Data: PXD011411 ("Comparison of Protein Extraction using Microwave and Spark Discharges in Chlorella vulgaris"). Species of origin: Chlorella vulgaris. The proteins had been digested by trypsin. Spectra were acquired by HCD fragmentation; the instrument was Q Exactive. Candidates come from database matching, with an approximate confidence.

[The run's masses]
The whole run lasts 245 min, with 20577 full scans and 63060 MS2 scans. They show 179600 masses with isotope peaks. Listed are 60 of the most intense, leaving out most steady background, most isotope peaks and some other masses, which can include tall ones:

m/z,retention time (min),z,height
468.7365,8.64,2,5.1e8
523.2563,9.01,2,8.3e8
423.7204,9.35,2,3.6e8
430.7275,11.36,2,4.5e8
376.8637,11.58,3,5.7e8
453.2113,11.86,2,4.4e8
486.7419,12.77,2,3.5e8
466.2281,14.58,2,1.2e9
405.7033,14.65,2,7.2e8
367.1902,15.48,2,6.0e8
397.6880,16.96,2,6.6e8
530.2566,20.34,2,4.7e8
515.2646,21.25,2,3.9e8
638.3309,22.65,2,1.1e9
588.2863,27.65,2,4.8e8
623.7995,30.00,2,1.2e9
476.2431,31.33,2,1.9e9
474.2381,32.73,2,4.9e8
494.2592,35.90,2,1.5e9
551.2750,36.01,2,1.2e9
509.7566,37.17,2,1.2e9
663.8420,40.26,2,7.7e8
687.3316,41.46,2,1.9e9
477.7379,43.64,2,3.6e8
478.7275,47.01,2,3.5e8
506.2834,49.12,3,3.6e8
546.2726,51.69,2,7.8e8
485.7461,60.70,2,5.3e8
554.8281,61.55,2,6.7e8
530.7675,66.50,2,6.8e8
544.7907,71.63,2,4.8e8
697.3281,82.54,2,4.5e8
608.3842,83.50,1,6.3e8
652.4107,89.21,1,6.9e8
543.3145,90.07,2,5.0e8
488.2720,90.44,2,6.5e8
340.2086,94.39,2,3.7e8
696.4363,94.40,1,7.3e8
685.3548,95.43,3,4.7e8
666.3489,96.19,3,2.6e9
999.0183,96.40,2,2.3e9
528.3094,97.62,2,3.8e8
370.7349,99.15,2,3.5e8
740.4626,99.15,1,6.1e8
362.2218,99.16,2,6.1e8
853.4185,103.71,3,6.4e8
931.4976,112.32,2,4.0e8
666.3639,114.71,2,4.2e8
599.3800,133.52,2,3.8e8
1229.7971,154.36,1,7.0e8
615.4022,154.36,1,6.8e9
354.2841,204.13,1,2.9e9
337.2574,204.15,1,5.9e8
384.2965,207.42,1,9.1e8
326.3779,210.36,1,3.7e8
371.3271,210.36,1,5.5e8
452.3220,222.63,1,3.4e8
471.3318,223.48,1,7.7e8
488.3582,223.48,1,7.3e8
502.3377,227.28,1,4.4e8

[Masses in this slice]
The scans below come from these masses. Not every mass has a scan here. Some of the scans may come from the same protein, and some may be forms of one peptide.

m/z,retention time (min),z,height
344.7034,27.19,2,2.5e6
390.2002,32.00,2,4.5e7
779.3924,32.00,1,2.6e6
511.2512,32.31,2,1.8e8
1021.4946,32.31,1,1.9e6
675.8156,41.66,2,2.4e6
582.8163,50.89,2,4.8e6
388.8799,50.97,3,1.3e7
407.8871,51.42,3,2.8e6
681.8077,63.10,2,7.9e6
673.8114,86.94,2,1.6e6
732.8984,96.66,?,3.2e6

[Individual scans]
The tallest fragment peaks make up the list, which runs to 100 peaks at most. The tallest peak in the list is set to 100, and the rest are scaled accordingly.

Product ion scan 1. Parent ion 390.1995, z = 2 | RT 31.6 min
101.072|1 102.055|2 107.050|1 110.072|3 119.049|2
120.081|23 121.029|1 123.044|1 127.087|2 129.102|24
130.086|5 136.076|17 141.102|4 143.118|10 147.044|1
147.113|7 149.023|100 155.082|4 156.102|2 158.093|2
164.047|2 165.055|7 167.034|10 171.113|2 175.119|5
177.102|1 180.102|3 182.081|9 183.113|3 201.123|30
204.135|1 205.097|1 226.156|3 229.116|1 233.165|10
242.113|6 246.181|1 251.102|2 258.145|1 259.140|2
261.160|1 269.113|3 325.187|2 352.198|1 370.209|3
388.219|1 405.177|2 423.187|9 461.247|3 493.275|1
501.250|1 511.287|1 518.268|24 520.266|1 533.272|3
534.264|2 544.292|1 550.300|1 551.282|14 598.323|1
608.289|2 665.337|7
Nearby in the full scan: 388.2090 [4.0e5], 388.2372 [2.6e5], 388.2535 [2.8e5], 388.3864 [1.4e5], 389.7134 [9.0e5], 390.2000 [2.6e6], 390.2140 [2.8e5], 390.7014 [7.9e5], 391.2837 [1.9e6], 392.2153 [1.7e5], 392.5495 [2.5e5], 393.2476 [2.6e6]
Fragment assignments:
- 136.076: immonium Y
- 182.081: y1
- 201.123: a2
- 229.116: b2
- 242.113: PGS internal
- 251.102: y2-H2O
- 269.113: y2
- 370.209: KPGS internal
- 405.177: y4-H2O
- 423.187: y4
- 493.275: b5-H2O
- 511.287: b5
- 533.272: y5-H2O
- 551.282: y5
- 598.323: b6
ID: DLKPGSY
Confidence in the match: 90%

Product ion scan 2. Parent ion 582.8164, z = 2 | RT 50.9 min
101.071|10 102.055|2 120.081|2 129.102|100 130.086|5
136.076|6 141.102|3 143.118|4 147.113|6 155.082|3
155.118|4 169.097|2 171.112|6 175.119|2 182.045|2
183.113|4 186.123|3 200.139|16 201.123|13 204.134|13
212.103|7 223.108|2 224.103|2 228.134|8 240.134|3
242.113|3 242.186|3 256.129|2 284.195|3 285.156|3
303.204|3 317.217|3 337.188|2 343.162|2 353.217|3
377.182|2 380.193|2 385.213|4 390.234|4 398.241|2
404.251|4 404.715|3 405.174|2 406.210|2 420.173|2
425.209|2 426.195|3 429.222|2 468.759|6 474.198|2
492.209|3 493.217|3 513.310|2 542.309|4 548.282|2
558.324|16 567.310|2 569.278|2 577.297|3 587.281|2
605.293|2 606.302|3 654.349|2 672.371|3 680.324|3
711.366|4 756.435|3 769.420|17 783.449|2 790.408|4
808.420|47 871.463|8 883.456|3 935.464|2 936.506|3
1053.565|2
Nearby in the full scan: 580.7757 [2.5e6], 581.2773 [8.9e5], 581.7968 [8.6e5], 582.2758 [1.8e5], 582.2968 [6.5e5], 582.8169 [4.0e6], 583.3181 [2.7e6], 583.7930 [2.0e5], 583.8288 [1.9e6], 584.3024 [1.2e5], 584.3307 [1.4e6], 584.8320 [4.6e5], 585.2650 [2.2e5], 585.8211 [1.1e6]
Compared with scan 1, the neutral mass is about 385.23 Da heavier. Shifted by that mass: scan 1's y1 to 567.310 (y5 here), y2 to 654.349 (y6 here), y4 to 808.420 (y8 here), y5 to 936.506 (y9 here).
Fragment assignments:
- 129.102: y1-H2O
- 130.086: y1-NH3
- 136.076: immonium Y
- 147.113: y1
- 186.123: y2-H2O
- 201.123: a2
- 204.134: y2
- 224.103: PGS-H2O internal
- 242.113: PGS internal
- 317.217: y3
- 404.251: y4
- 404.715: y8^2
- 405.174: PGSY internal
- 468.759: y9^2
- 492.209: PGSYS internal
- 567.310: y5
- 605.293: PGSYSL internal
- 654.349: y6
- 711.366: y7
- 790.408: y8-H2O
- 808.420: y8
- 936.506: y9
ID: DLKPGSYSLGK
Confidence in the match: 99%

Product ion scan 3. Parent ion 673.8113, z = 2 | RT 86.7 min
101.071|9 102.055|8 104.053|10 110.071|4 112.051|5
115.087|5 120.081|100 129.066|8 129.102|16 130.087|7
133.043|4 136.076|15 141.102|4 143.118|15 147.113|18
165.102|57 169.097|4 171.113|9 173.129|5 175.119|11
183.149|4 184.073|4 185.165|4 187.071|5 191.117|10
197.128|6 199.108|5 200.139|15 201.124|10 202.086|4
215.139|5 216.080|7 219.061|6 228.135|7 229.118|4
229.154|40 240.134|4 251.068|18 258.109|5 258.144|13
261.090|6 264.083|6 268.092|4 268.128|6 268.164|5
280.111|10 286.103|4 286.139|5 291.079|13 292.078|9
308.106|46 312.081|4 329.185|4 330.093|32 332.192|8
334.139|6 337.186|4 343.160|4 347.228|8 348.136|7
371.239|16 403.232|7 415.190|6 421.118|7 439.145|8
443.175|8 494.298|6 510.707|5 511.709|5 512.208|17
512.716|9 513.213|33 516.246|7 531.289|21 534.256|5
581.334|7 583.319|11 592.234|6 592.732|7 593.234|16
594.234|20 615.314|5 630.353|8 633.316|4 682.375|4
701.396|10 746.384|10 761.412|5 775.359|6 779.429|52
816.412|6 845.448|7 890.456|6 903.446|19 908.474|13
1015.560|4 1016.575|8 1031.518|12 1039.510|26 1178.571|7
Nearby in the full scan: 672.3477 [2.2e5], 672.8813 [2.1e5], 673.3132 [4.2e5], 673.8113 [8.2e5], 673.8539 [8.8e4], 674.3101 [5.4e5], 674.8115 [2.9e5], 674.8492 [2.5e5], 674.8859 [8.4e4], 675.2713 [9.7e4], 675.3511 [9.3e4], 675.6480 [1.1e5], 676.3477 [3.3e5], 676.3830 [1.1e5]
Fragment assignments:
- 102.055: immonium E
- 104.053: immonium M
- 120.081: immonium F
- 129.102: y1-H2O
- 130.087: y1-NH3
- 133.043: immonium C(cam)
- 147.113: y1
- 229.154: y2-NH3
- 268.128: PTS-H2O internal
- 280.111: a2
- 286.139: PTS internal
- 308.106: b2
- 347.228: y3
- 421.118: C[Carbamidomethyl]ME internal
- 439.145: b3
- 494.298: y4
- 534.256: PTSFT internal
- 581.334: y5
- 682.375: y6
- 761.412: y7-H2O
- 779.429: y7
- 890.456: y8-H2O
- 908.474: y8
- 1039.510: y9
ID: FC[Carbamidomethyl]MEPTSFTVK
Confidence in the match: 99%

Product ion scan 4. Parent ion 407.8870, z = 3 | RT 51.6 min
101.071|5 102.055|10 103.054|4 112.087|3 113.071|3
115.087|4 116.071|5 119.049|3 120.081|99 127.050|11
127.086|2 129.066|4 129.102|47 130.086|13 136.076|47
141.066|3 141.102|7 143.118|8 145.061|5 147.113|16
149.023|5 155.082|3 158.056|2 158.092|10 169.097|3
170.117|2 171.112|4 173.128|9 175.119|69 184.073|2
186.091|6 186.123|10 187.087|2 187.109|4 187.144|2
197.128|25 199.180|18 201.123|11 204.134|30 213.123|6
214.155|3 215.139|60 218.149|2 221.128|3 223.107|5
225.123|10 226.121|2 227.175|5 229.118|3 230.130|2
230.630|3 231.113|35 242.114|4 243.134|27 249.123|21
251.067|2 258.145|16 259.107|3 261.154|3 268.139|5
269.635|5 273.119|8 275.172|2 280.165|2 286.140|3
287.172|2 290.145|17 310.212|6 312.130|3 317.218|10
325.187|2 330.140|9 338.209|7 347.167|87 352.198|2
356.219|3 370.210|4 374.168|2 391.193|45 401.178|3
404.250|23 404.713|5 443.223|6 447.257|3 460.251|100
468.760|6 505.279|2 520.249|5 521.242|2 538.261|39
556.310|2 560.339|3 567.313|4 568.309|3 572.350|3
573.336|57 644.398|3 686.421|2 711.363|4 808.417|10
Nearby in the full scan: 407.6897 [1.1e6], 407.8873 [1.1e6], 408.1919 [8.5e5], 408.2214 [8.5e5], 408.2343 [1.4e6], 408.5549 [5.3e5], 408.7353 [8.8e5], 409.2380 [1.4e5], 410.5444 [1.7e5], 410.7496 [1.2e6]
Fragment assignments:
- 129.102: y1-H2O
- 130.086: y1-NH3
- 136.076: immonium Y
- 145.061: a1
- 147.113: y1
- 186.123: y2-H2O
- 187.109: y2-NH3
- 204.134: y2
- 242.114: PGS internal
- 258.145: a2
- 286.140: b2
- 317.218: y3
- 370.210: KPGS internal
- 404.250: y4
- 404.713: y8^2
- 460.251: y9-NH3^2
- 468.760: y9^2
- 567.313: y5
- 568.309: b5
- 711.363: y7
- 808.417: y8
ID: [Carbamidomethyl]-DLKPGSYSLGK
Confidence in the match: 30%
Also possible: D[Carbamidomethyl]LKPGSYSLGK, probability 30%
The peaks do not settle the modification site.

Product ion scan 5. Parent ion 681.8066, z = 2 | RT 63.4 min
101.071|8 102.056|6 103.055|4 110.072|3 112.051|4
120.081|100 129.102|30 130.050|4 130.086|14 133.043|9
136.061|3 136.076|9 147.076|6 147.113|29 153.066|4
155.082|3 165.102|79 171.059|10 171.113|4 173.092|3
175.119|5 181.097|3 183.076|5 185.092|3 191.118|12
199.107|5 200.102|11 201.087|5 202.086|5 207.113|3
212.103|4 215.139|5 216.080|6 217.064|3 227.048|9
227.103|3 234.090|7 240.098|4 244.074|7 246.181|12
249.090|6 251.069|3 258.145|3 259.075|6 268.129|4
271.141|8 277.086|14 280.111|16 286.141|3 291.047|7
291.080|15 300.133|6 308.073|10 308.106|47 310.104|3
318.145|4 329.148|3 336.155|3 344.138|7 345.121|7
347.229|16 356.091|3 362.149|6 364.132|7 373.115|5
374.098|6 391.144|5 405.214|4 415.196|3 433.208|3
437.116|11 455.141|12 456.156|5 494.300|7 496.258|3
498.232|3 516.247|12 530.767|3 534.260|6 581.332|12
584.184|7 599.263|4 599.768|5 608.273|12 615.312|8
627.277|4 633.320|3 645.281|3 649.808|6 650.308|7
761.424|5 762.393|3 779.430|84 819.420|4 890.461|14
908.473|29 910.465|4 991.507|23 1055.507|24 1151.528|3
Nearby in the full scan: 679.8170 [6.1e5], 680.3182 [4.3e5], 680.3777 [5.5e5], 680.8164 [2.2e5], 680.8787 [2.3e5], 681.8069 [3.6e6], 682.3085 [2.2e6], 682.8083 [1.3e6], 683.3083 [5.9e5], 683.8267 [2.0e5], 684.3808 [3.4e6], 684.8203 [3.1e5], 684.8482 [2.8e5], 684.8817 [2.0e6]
Against scan 3, this peptide measures about 15.99 Da heavier. Shared peaks include scan 3's b2, y1, y3, y4, y5, y7 and y8. Moved by the same mass: that scan's b3 to 455.141, y9 to 1055.507.
Fragment assignments:
- 102.056: immonium E
- 120.081: immonium F
- 129.102: y1-H2O
- 130.086: y1-NH3
- 133.043: immonium C(cam)
- 147.113: y1
- 171.113: PT-CO internal
- 181.097: PT-H2O internal
- 199.107: PT internal
- 227.103: EP internal
- 246.181: y2
- 249.090: M[Oxidation]E-CO internal
- 259.075: M[Oxidation]E-H2O internal
- 268.129: PTS-H2O internal
- 277.086: M[Oxidation]E internal
- 280.111: a2
- 286.141: PTS internal
- 308.073: C[Carbamidomethyl]M[Oxidation] internal
- 308.106: b2
- 318.145: TSF-H2O internal
- 336.155: TSF internal
- 347.229: y3
- 391.144: b3-CH4SO
- 433.208: PTSF internal
- 437.116: C[Carbamidomethyl]M[Oxidation]E internal
- 455.141: b3
- 494.300: y4
- 534.260: PTSFT internal
- 581.332: y5
- 584.184: b4
- 599.263: y10-H2O^2
- 599.768: y10-H2O^2 M+1
- 608.273: y10^2
- 633.320: PTSFTV internal
- 649.808: parent-CH4SO^2
- 650.308: parent-CH4SO^2 M+1
- 761.424: y7-H2O
- 779.430: y7
- 890.461: y8-H2O
- 908.473: y8
- 991.507: y9-CH4SO
- 1055.507: y9
ID: FC[Carbamidomethyl]M[Oxidation]EPTSFTVK
Confidence in the match: 99%

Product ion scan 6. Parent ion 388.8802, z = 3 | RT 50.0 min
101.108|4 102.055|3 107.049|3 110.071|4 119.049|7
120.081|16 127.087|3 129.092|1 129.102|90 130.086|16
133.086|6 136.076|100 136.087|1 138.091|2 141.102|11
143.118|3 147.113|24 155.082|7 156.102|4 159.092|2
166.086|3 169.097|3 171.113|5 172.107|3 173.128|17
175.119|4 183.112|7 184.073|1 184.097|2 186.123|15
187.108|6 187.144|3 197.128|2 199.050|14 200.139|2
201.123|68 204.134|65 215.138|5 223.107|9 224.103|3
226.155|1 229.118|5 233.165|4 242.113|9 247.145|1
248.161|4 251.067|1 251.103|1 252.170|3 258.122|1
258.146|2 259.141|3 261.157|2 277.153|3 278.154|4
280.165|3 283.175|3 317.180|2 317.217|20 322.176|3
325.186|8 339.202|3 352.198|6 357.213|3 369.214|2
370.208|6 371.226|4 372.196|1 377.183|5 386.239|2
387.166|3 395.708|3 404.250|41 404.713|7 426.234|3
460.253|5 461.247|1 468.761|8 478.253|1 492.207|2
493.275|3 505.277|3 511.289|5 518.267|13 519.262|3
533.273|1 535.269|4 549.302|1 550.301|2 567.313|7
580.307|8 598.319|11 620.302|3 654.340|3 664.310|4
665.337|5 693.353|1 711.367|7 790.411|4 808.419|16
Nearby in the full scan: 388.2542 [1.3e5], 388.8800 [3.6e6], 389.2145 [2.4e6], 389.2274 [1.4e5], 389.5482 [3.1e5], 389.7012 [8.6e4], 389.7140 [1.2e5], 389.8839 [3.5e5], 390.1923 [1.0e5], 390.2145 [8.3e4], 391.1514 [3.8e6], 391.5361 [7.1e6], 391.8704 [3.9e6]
Same neutral mass as scan 2, at another charge. Shared peaks include that scan's y3, y4, y5, y6, y7, y8, y8^2 and y9^2.
Fragment assignments:
- 101.108: immonium K
- 127.087: PG-CO internal
- 129.102: y1-H2O
- 130.086: y1-NH3
- 136.076: immonium Y
- 143.118: LG-CO internal
- 147.113: y1
- 155.082: PG internal
- 171.113: LG internal
- 186.123: y2-H2O
- 187.108: y2-NH3
- 201.123: a2
- 204.134: y2
- 223.107: SY-CO internal
- 224.103: PGS-H2O internal
- 226.155: KP internal
- 229.118: b2
- 242.113: PGS internal
- 247.145: b5-H2O^2
- 251.103: SY internal
- 258.146: SLG internal
- 283.175: KPG internal
- 317.217: y3
- 339.202: b3-H2O
- 357.213: b3
- 370.208: KPGS internal
- 386.239: y4-H2O
- 395.708: y8-H2O^2
- 404.250: y4
- 404.713: y8^2
- 468.761: y9^2
- 492.207: PGSYS internal
- 493.275: b5-H2O
- 511.289: b5
- 549.302: y5-H2O
- 567.313: y5
- 580.307: b6-H2O
- 598.319: b6
- 654.340: y6
- 693.353: y7-H2O
- 711.367: y7
- 790.411: y8-H2O
- 808.419: y8
ID: DLKPGSYSLGK
Confidence in the match: 99%

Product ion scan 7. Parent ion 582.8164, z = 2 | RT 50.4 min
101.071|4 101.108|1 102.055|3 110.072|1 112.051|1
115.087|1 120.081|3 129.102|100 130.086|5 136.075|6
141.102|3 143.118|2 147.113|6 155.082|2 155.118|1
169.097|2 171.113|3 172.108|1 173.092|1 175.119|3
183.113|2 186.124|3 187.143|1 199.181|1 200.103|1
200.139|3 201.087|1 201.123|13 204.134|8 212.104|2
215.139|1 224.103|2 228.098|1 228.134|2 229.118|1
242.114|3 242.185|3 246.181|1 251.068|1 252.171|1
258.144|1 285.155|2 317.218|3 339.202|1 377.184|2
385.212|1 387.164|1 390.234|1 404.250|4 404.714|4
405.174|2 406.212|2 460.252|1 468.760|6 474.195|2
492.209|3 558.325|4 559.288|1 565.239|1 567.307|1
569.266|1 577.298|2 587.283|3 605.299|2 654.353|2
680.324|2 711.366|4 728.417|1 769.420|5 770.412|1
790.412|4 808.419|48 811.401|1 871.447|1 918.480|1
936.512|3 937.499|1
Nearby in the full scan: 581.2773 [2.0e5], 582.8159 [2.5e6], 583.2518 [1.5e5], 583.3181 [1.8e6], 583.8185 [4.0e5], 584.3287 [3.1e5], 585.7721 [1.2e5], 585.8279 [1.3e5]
Same precursor as scan 2. Shared peaks include scan 2's y2, y3, y4, y7, y8, y8^2, y9 and y9^2.
Fragment assignments:
- 101.108: immonium K
- 129.102: y1-H2O
- 130.086: y1-NH3
- 136.075: immonium Y
- 147.113: y1
- 186.124: y2-H2O
- 201.123: a2
- 204.134: y2
- 224.103: PGS-H2O internal
- 229.118: b2
- 242.114: PGS internal
- 258.144: SLG internal
- 317.218: y3
- 339.202: b3-H2O
- 404.250: y4
- 404.714: y8^2
- 405.174: PGSY internal
- 460.252: y9-NH3^2
- 468.760: y9^2
- 492.209: PGSYS internal
- 711.366: y7
- 790.412: y8-H2O
- 808.419: y8
- 936.512: y9
ID: DLKPGSYSLGK
Confidence in the match: 99%

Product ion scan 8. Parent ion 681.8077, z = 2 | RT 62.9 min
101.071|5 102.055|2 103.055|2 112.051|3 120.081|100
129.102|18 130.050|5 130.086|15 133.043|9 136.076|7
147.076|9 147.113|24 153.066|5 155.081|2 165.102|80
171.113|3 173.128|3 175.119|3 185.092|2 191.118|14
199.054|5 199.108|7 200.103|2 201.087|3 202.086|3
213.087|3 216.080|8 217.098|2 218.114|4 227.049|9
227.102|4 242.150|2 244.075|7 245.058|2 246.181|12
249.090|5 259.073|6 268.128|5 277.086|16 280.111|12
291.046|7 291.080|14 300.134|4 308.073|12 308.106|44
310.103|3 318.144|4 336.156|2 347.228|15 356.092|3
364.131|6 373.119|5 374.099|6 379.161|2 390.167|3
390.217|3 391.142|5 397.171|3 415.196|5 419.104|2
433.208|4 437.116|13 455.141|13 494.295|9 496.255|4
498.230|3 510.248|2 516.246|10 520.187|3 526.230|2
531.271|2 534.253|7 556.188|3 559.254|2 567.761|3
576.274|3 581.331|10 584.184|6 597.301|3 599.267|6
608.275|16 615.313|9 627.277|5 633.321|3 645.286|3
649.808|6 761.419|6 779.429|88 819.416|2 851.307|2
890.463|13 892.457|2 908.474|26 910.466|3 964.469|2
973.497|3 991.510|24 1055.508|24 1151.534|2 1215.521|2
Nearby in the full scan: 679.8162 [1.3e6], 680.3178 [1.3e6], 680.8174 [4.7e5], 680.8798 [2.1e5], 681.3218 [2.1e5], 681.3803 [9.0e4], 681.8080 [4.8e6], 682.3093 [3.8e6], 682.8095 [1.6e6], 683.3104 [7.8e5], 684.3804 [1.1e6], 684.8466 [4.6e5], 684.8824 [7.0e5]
The same precursor as scan 5. Shared peaks include scan 5's y2, y3, y4, y5, y7, y8, y9 and y10^2.
Fragment assignments:
- 102.055: immonium E
- 120.081: immonium F
- 129.102: y1-H2O
- 130.086: y1-NH3
- 133.043: immonium C(cam)
- 147.113: y1
- 171.113: PT-CO internal
- 199.108: PT internal
- 227.102: EP internal
- 246.181: y2
- 249.090: M[Oxidation]E-CO internal
- 259.073: M[Oxidation]E-H2O internal
- 277.086: M[Oxidation]E internal
- 280.111: a2
- 308.073: C[Carbamidomethyl]M[Oxidation] internal
- 308.106: b2
- 318.144: TSF-H2O internal
- 336.156: TSF internal
- 347.228: y3
- 390.217: y7^2
- 391.142: b3-CH4SO
- 419.104: C[Carbamidomethyl]M[Oxidation]E-H2O internal
- 433.208: PTSF internal
- 437.116: C[Carbamidomethyl]M[Oxidation]E internal
- 455.141: b3
- 494.295: y4
- 520.187: b4-CH4SO
- 534.253: PTSFT internal
- 556.188: a4
- 576.274: y10-CH4SO^2
- 581.331: y5
- 584.184: b4
- 599.267: y10-H2O^2
- 608.275: y10^2
- 633.321: PTSFTV internal
- 649.808: parent-CH4SO^2
- 761.419: y7-H2O
- 779.429: y7
- 851.307: b7-H2O
- 890.463: y8-H2O
- 908.474: y8
- 991.510: y9-CH4SO
- 1055.508: y9
- 1151.534: y10-CH4SO
ID: FC[Carbamidomethyl]M[Oxidation]EPTSFTVK
Confidence in the match: 99%

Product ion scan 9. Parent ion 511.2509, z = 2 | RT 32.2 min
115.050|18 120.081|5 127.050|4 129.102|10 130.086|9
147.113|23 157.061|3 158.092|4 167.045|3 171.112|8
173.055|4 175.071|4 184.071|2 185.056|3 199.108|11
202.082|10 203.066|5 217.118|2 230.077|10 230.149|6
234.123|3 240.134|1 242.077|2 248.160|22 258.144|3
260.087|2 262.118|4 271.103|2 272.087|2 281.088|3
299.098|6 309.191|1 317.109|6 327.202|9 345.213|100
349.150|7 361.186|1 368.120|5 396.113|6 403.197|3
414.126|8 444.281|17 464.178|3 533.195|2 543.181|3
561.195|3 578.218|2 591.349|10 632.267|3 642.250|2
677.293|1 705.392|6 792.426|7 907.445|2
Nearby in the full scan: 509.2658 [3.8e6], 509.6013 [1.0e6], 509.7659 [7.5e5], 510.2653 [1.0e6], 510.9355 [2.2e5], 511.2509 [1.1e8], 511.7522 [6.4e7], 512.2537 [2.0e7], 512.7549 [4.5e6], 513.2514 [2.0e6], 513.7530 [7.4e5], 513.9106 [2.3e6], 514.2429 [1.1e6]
Fragment assignments:
- 115.050: b2
- 120.081: immonium F
- 129.102: y1-H2O
- 130.086: y1-NH3
- 147.113: y1
- 171.112: PT-CO internal
- 173.055: GD internal
- 175.071: DS-CO internal
- 185.056: DS-H2O internal
- 199.108: PT internal
- 202.082: a3
- 203.066: DS internal
- 230.077: b3
- 230.149: y2-H2O
- 234.123: NF-CO internal
- 242.077: GDS-H2O internal
- 248.160: y2
- 260.087: GDS internal
- 262.118: NF internal
- 299.098: b4-H2O
- 317.109: b4
- 327.202: y3-H2O
- 345.213: y3
- 349.150: SNF internal
- 361.186: NFV internal
- 414.126: b5-NH3
- 444.281: y4
- 464.178: DSNF internal
- 561.195: b6-NH3
- 578.218: b6
- 591.349: y5
- 677.293: b7
- 705.392: y6
- 792.426: y7
- 907.445: y8
ID: GGDSNFVPTK
Confidence in the match: 99%

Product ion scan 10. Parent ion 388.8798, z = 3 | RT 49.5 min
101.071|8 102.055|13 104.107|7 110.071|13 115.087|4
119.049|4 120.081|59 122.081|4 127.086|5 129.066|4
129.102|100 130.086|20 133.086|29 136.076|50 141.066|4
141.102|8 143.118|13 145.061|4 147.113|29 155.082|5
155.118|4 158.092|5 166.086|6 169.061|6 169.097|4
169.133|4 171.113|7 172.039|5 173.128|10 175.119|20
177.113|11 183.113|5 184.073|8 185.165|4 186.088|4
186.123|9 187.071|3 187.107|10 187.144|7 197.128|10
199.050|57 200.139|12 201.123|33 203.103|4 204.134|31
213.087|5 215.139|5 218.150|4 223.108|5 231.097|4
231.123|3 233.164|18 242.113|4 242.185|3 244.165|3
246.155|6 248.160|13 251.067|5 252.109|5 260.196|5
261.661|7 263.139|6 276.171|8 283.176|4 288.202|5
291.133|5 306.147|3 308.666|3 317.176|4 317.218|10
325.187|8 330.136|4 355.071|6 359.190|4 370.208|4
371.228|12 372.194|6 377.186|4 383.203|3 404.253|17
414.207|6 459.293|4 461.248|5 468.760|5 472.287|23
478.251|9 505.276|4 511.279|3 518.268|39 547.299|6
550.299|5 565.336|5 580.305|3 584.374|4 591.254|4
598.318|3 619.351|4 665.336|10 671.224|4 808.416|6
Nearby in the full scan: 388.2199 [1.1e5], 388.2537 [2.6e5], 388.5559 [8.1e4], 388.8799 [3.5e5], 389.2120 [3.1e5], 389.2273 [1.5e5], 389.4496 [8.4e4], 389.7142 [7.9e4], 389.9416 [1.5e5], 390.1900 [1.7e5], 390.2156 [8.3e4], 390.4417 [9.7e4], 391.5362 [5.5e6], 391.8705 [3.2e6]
The same neutral mass as scan 2, at another charge. The peaks in common include scan 2's y1, y2, y3, y4, y8 and y9^2.
Fragment assignments:
- 129.102: y1-H2O
- 130.086: y1-NH3
- 136.076: immonium Y
- 147.113: y1
- 186.123: y2-H2O
- 187.107: y2-NH3
- 201.123: a2
- 204.134: y2
- 242.113: PGS internal
- 283.176: KPG internal
- 317.218: y3
- 370.208: KPGS internal
- 383.203: parent-NH3^3
- 404.253: y4
- 468.760: y9^2
- 580.305: b6-H2O
- 598.318: b6
- 808.416: y8
ID: DLKPGSYSLGK
Confidence in the match: 99%

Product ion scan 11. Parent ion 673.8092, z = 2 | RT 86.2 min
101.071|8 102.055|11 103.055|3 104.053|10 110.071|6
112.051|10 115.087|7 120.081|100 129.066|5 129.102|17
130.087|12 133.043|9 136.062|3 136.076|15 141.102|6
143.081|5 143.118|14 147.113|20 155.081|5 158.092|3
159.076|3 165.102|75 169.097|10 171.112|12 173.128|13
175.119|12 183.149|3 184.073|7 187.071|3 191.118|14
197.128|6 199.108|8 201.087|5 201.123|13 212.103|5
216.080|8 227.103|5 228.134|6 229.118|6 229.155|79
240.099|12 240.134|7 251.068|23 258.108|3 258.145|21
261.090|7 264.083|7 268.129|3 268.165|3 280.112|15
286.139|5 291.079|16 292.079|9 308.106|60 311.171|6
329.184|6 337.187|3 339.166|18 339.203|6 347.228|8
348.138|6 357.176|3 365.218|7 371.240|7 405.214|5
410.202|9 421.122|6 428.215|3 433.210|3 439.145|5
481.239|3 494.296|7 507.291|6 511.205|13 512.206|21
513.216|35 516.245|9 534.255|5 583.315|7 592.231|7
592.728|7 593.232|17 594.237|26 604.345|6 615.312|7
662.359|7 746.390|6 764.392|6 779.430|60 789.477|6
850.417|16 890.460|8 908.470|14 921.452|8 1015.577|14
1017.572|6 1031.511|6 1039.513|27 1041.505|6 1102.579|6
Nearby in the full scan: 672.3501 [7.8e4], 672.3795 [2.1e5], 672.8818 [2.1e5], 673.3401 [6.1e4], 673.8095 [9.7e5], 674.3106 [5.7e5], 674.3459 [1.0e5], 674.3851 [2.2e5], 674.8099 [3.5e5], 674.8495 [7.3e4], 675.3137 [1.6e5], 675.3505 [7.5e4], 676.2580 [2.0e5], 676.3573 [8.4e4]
Same precursor as scan 3. The peaks in common include that scan's b2, b3, y1, y3, y4, y7, y8 and y9.
Fragment assignments:
- 102.055: immonium E
- 104.053: immonium M
- 120.081: immonium F
- 129.102: y1-H2O
- 130.087: y1-NH3
- 133.043: immonium C(cam)
- 147.113: y1
- 229.155: y2-NH3
- 268.129: PTS-H2O internal
- 280.112: a2
- 286.139: PTS internal
- 308.106: b2
- 347.228: y3
- 421.122: C[Carbamidomethyl]ME internal
- 433.210: PTSF internal
- 439.145: b3
- 494.296: y4
- 534.255: PTSFT internal
- 779.430: y7
- 890.460: y8-H2O
- 908.470: y8
- 1039.513: y9
ID: FC[Carbamidomethyl]MEPTSFTVK
Confidence in the match: 99%

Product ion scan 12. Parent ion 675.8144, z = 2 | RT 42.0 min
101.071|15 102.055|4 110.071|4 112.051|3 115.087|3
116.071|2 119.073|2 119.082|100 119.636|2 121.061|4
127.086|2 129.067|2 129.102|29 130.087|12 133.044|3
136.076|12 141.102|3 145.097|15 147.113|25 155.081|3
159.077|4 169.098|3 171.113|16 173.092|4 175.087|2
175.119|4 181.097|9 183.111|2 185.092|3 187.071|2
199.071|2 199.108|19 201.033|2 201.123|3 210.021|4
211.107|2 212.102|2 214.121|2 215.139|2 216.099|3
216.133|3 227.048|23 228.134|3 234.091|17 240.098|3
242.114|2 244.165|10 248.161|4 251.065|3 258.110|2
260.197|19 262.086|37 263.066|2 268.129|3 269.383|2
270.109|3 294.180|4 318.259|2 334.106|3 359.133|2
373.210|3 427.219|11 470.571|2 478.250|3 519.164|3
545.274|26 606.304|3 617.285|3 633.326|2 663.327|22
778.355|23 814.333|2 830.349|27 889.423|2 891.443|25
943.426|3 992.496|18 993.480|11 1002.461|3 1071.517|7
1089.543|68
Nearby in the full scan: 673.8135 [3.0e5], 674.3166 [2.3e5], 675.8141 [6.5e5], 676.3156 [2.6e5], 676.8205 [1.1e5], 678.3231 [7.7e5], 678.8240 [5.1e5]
Fragment assignments:
- 129.102: y1-H2O
- 130.087: y1-NH3
- 133.044: immonium C(cam)
- 147.113: y1
- 171.113: PT-CO internal
- 181.097: PT-H2O internal
- 199.108: PT internal
- 215.139: TL internal
- 234.091: a2
- 260.197: y2
- 262.086: b2
- 359.133: b3
- 427.219: PTLD internal
- 545.274: y11^2
- 606.304: y6
- 663.327: y7
- 778.355: y8
- 891.443: y9
- 992.496: y10
- 1071.517: y11-H2O
- 1089.543: y11
ID: TC[Carbamidomethyl]PTLDGGSSDIK
Confidence in the match: 99%

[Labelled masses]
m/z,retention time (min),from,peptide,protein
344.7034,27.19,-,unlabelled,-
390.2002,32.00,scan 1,DLKPGSY,33kDa oxygen evolving protein of photosystem II (A0A9D4TTL9)
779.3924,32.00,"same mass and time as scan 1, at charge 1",DLKPGSY,33kDa oxygen evolving protein of photosystem II (A0A9D4TTL9)
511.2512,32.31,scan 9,GGDSNFVPTK,33kDa oxygen evolving protein of photosystem II (A0A9D4TTL9)
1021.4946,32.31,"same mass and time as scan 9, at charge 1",GGDSNFVPTK,33kDa oxygen evolving protein of photosystem II (A0A9D4TTL9)
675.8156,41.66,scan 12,TC[Carbamidomethyl]PTLDGGSSDIK,33kDa oxygen evolving protein of photosystem II (A0A9D4TTL9)
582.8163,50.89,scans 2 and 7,DLKPGSYSLGK,33kDa oxygen evolving protein of photosystem II (A0A9D4TTL9)
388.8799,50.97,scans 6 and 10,DLKPGSYSLGK,33kDa oxygen evolving protein of photosystem II (A0A9D4TTL9)
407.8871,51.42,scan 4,[Carbamidomethyl]-DLKPGSYSLGK (only a guess),"33kDa oxygen evolving protein of photosystem II (A0A9D4TTL9), if the peptide is right"
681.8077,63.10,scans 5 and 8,FC[Carbamidomethyl]M[Oxidation]EPTSFTVK,33kDa oxygen evolving protein of photosystem II (A0A9D4TTL9)
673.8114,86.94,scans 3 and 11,FC[Carbamidomethyl]MEPTSFTVK,33kDa oxygen evolving protein of photosystem II (A0A9D4TTL9)
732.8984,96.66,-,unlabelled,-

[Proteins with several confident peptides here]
- Scans 1, 2, 3, 5, 6, 7, 8, 9, 10, 11 and 12: 5 peptides of 33kDa oxygen evolving protein of photosystem II (D9Q98_002581, A0A9D4TTL9). These scans cover residues 79-113 and 120-129 of its 297 residues. Scan 4 may belong here too.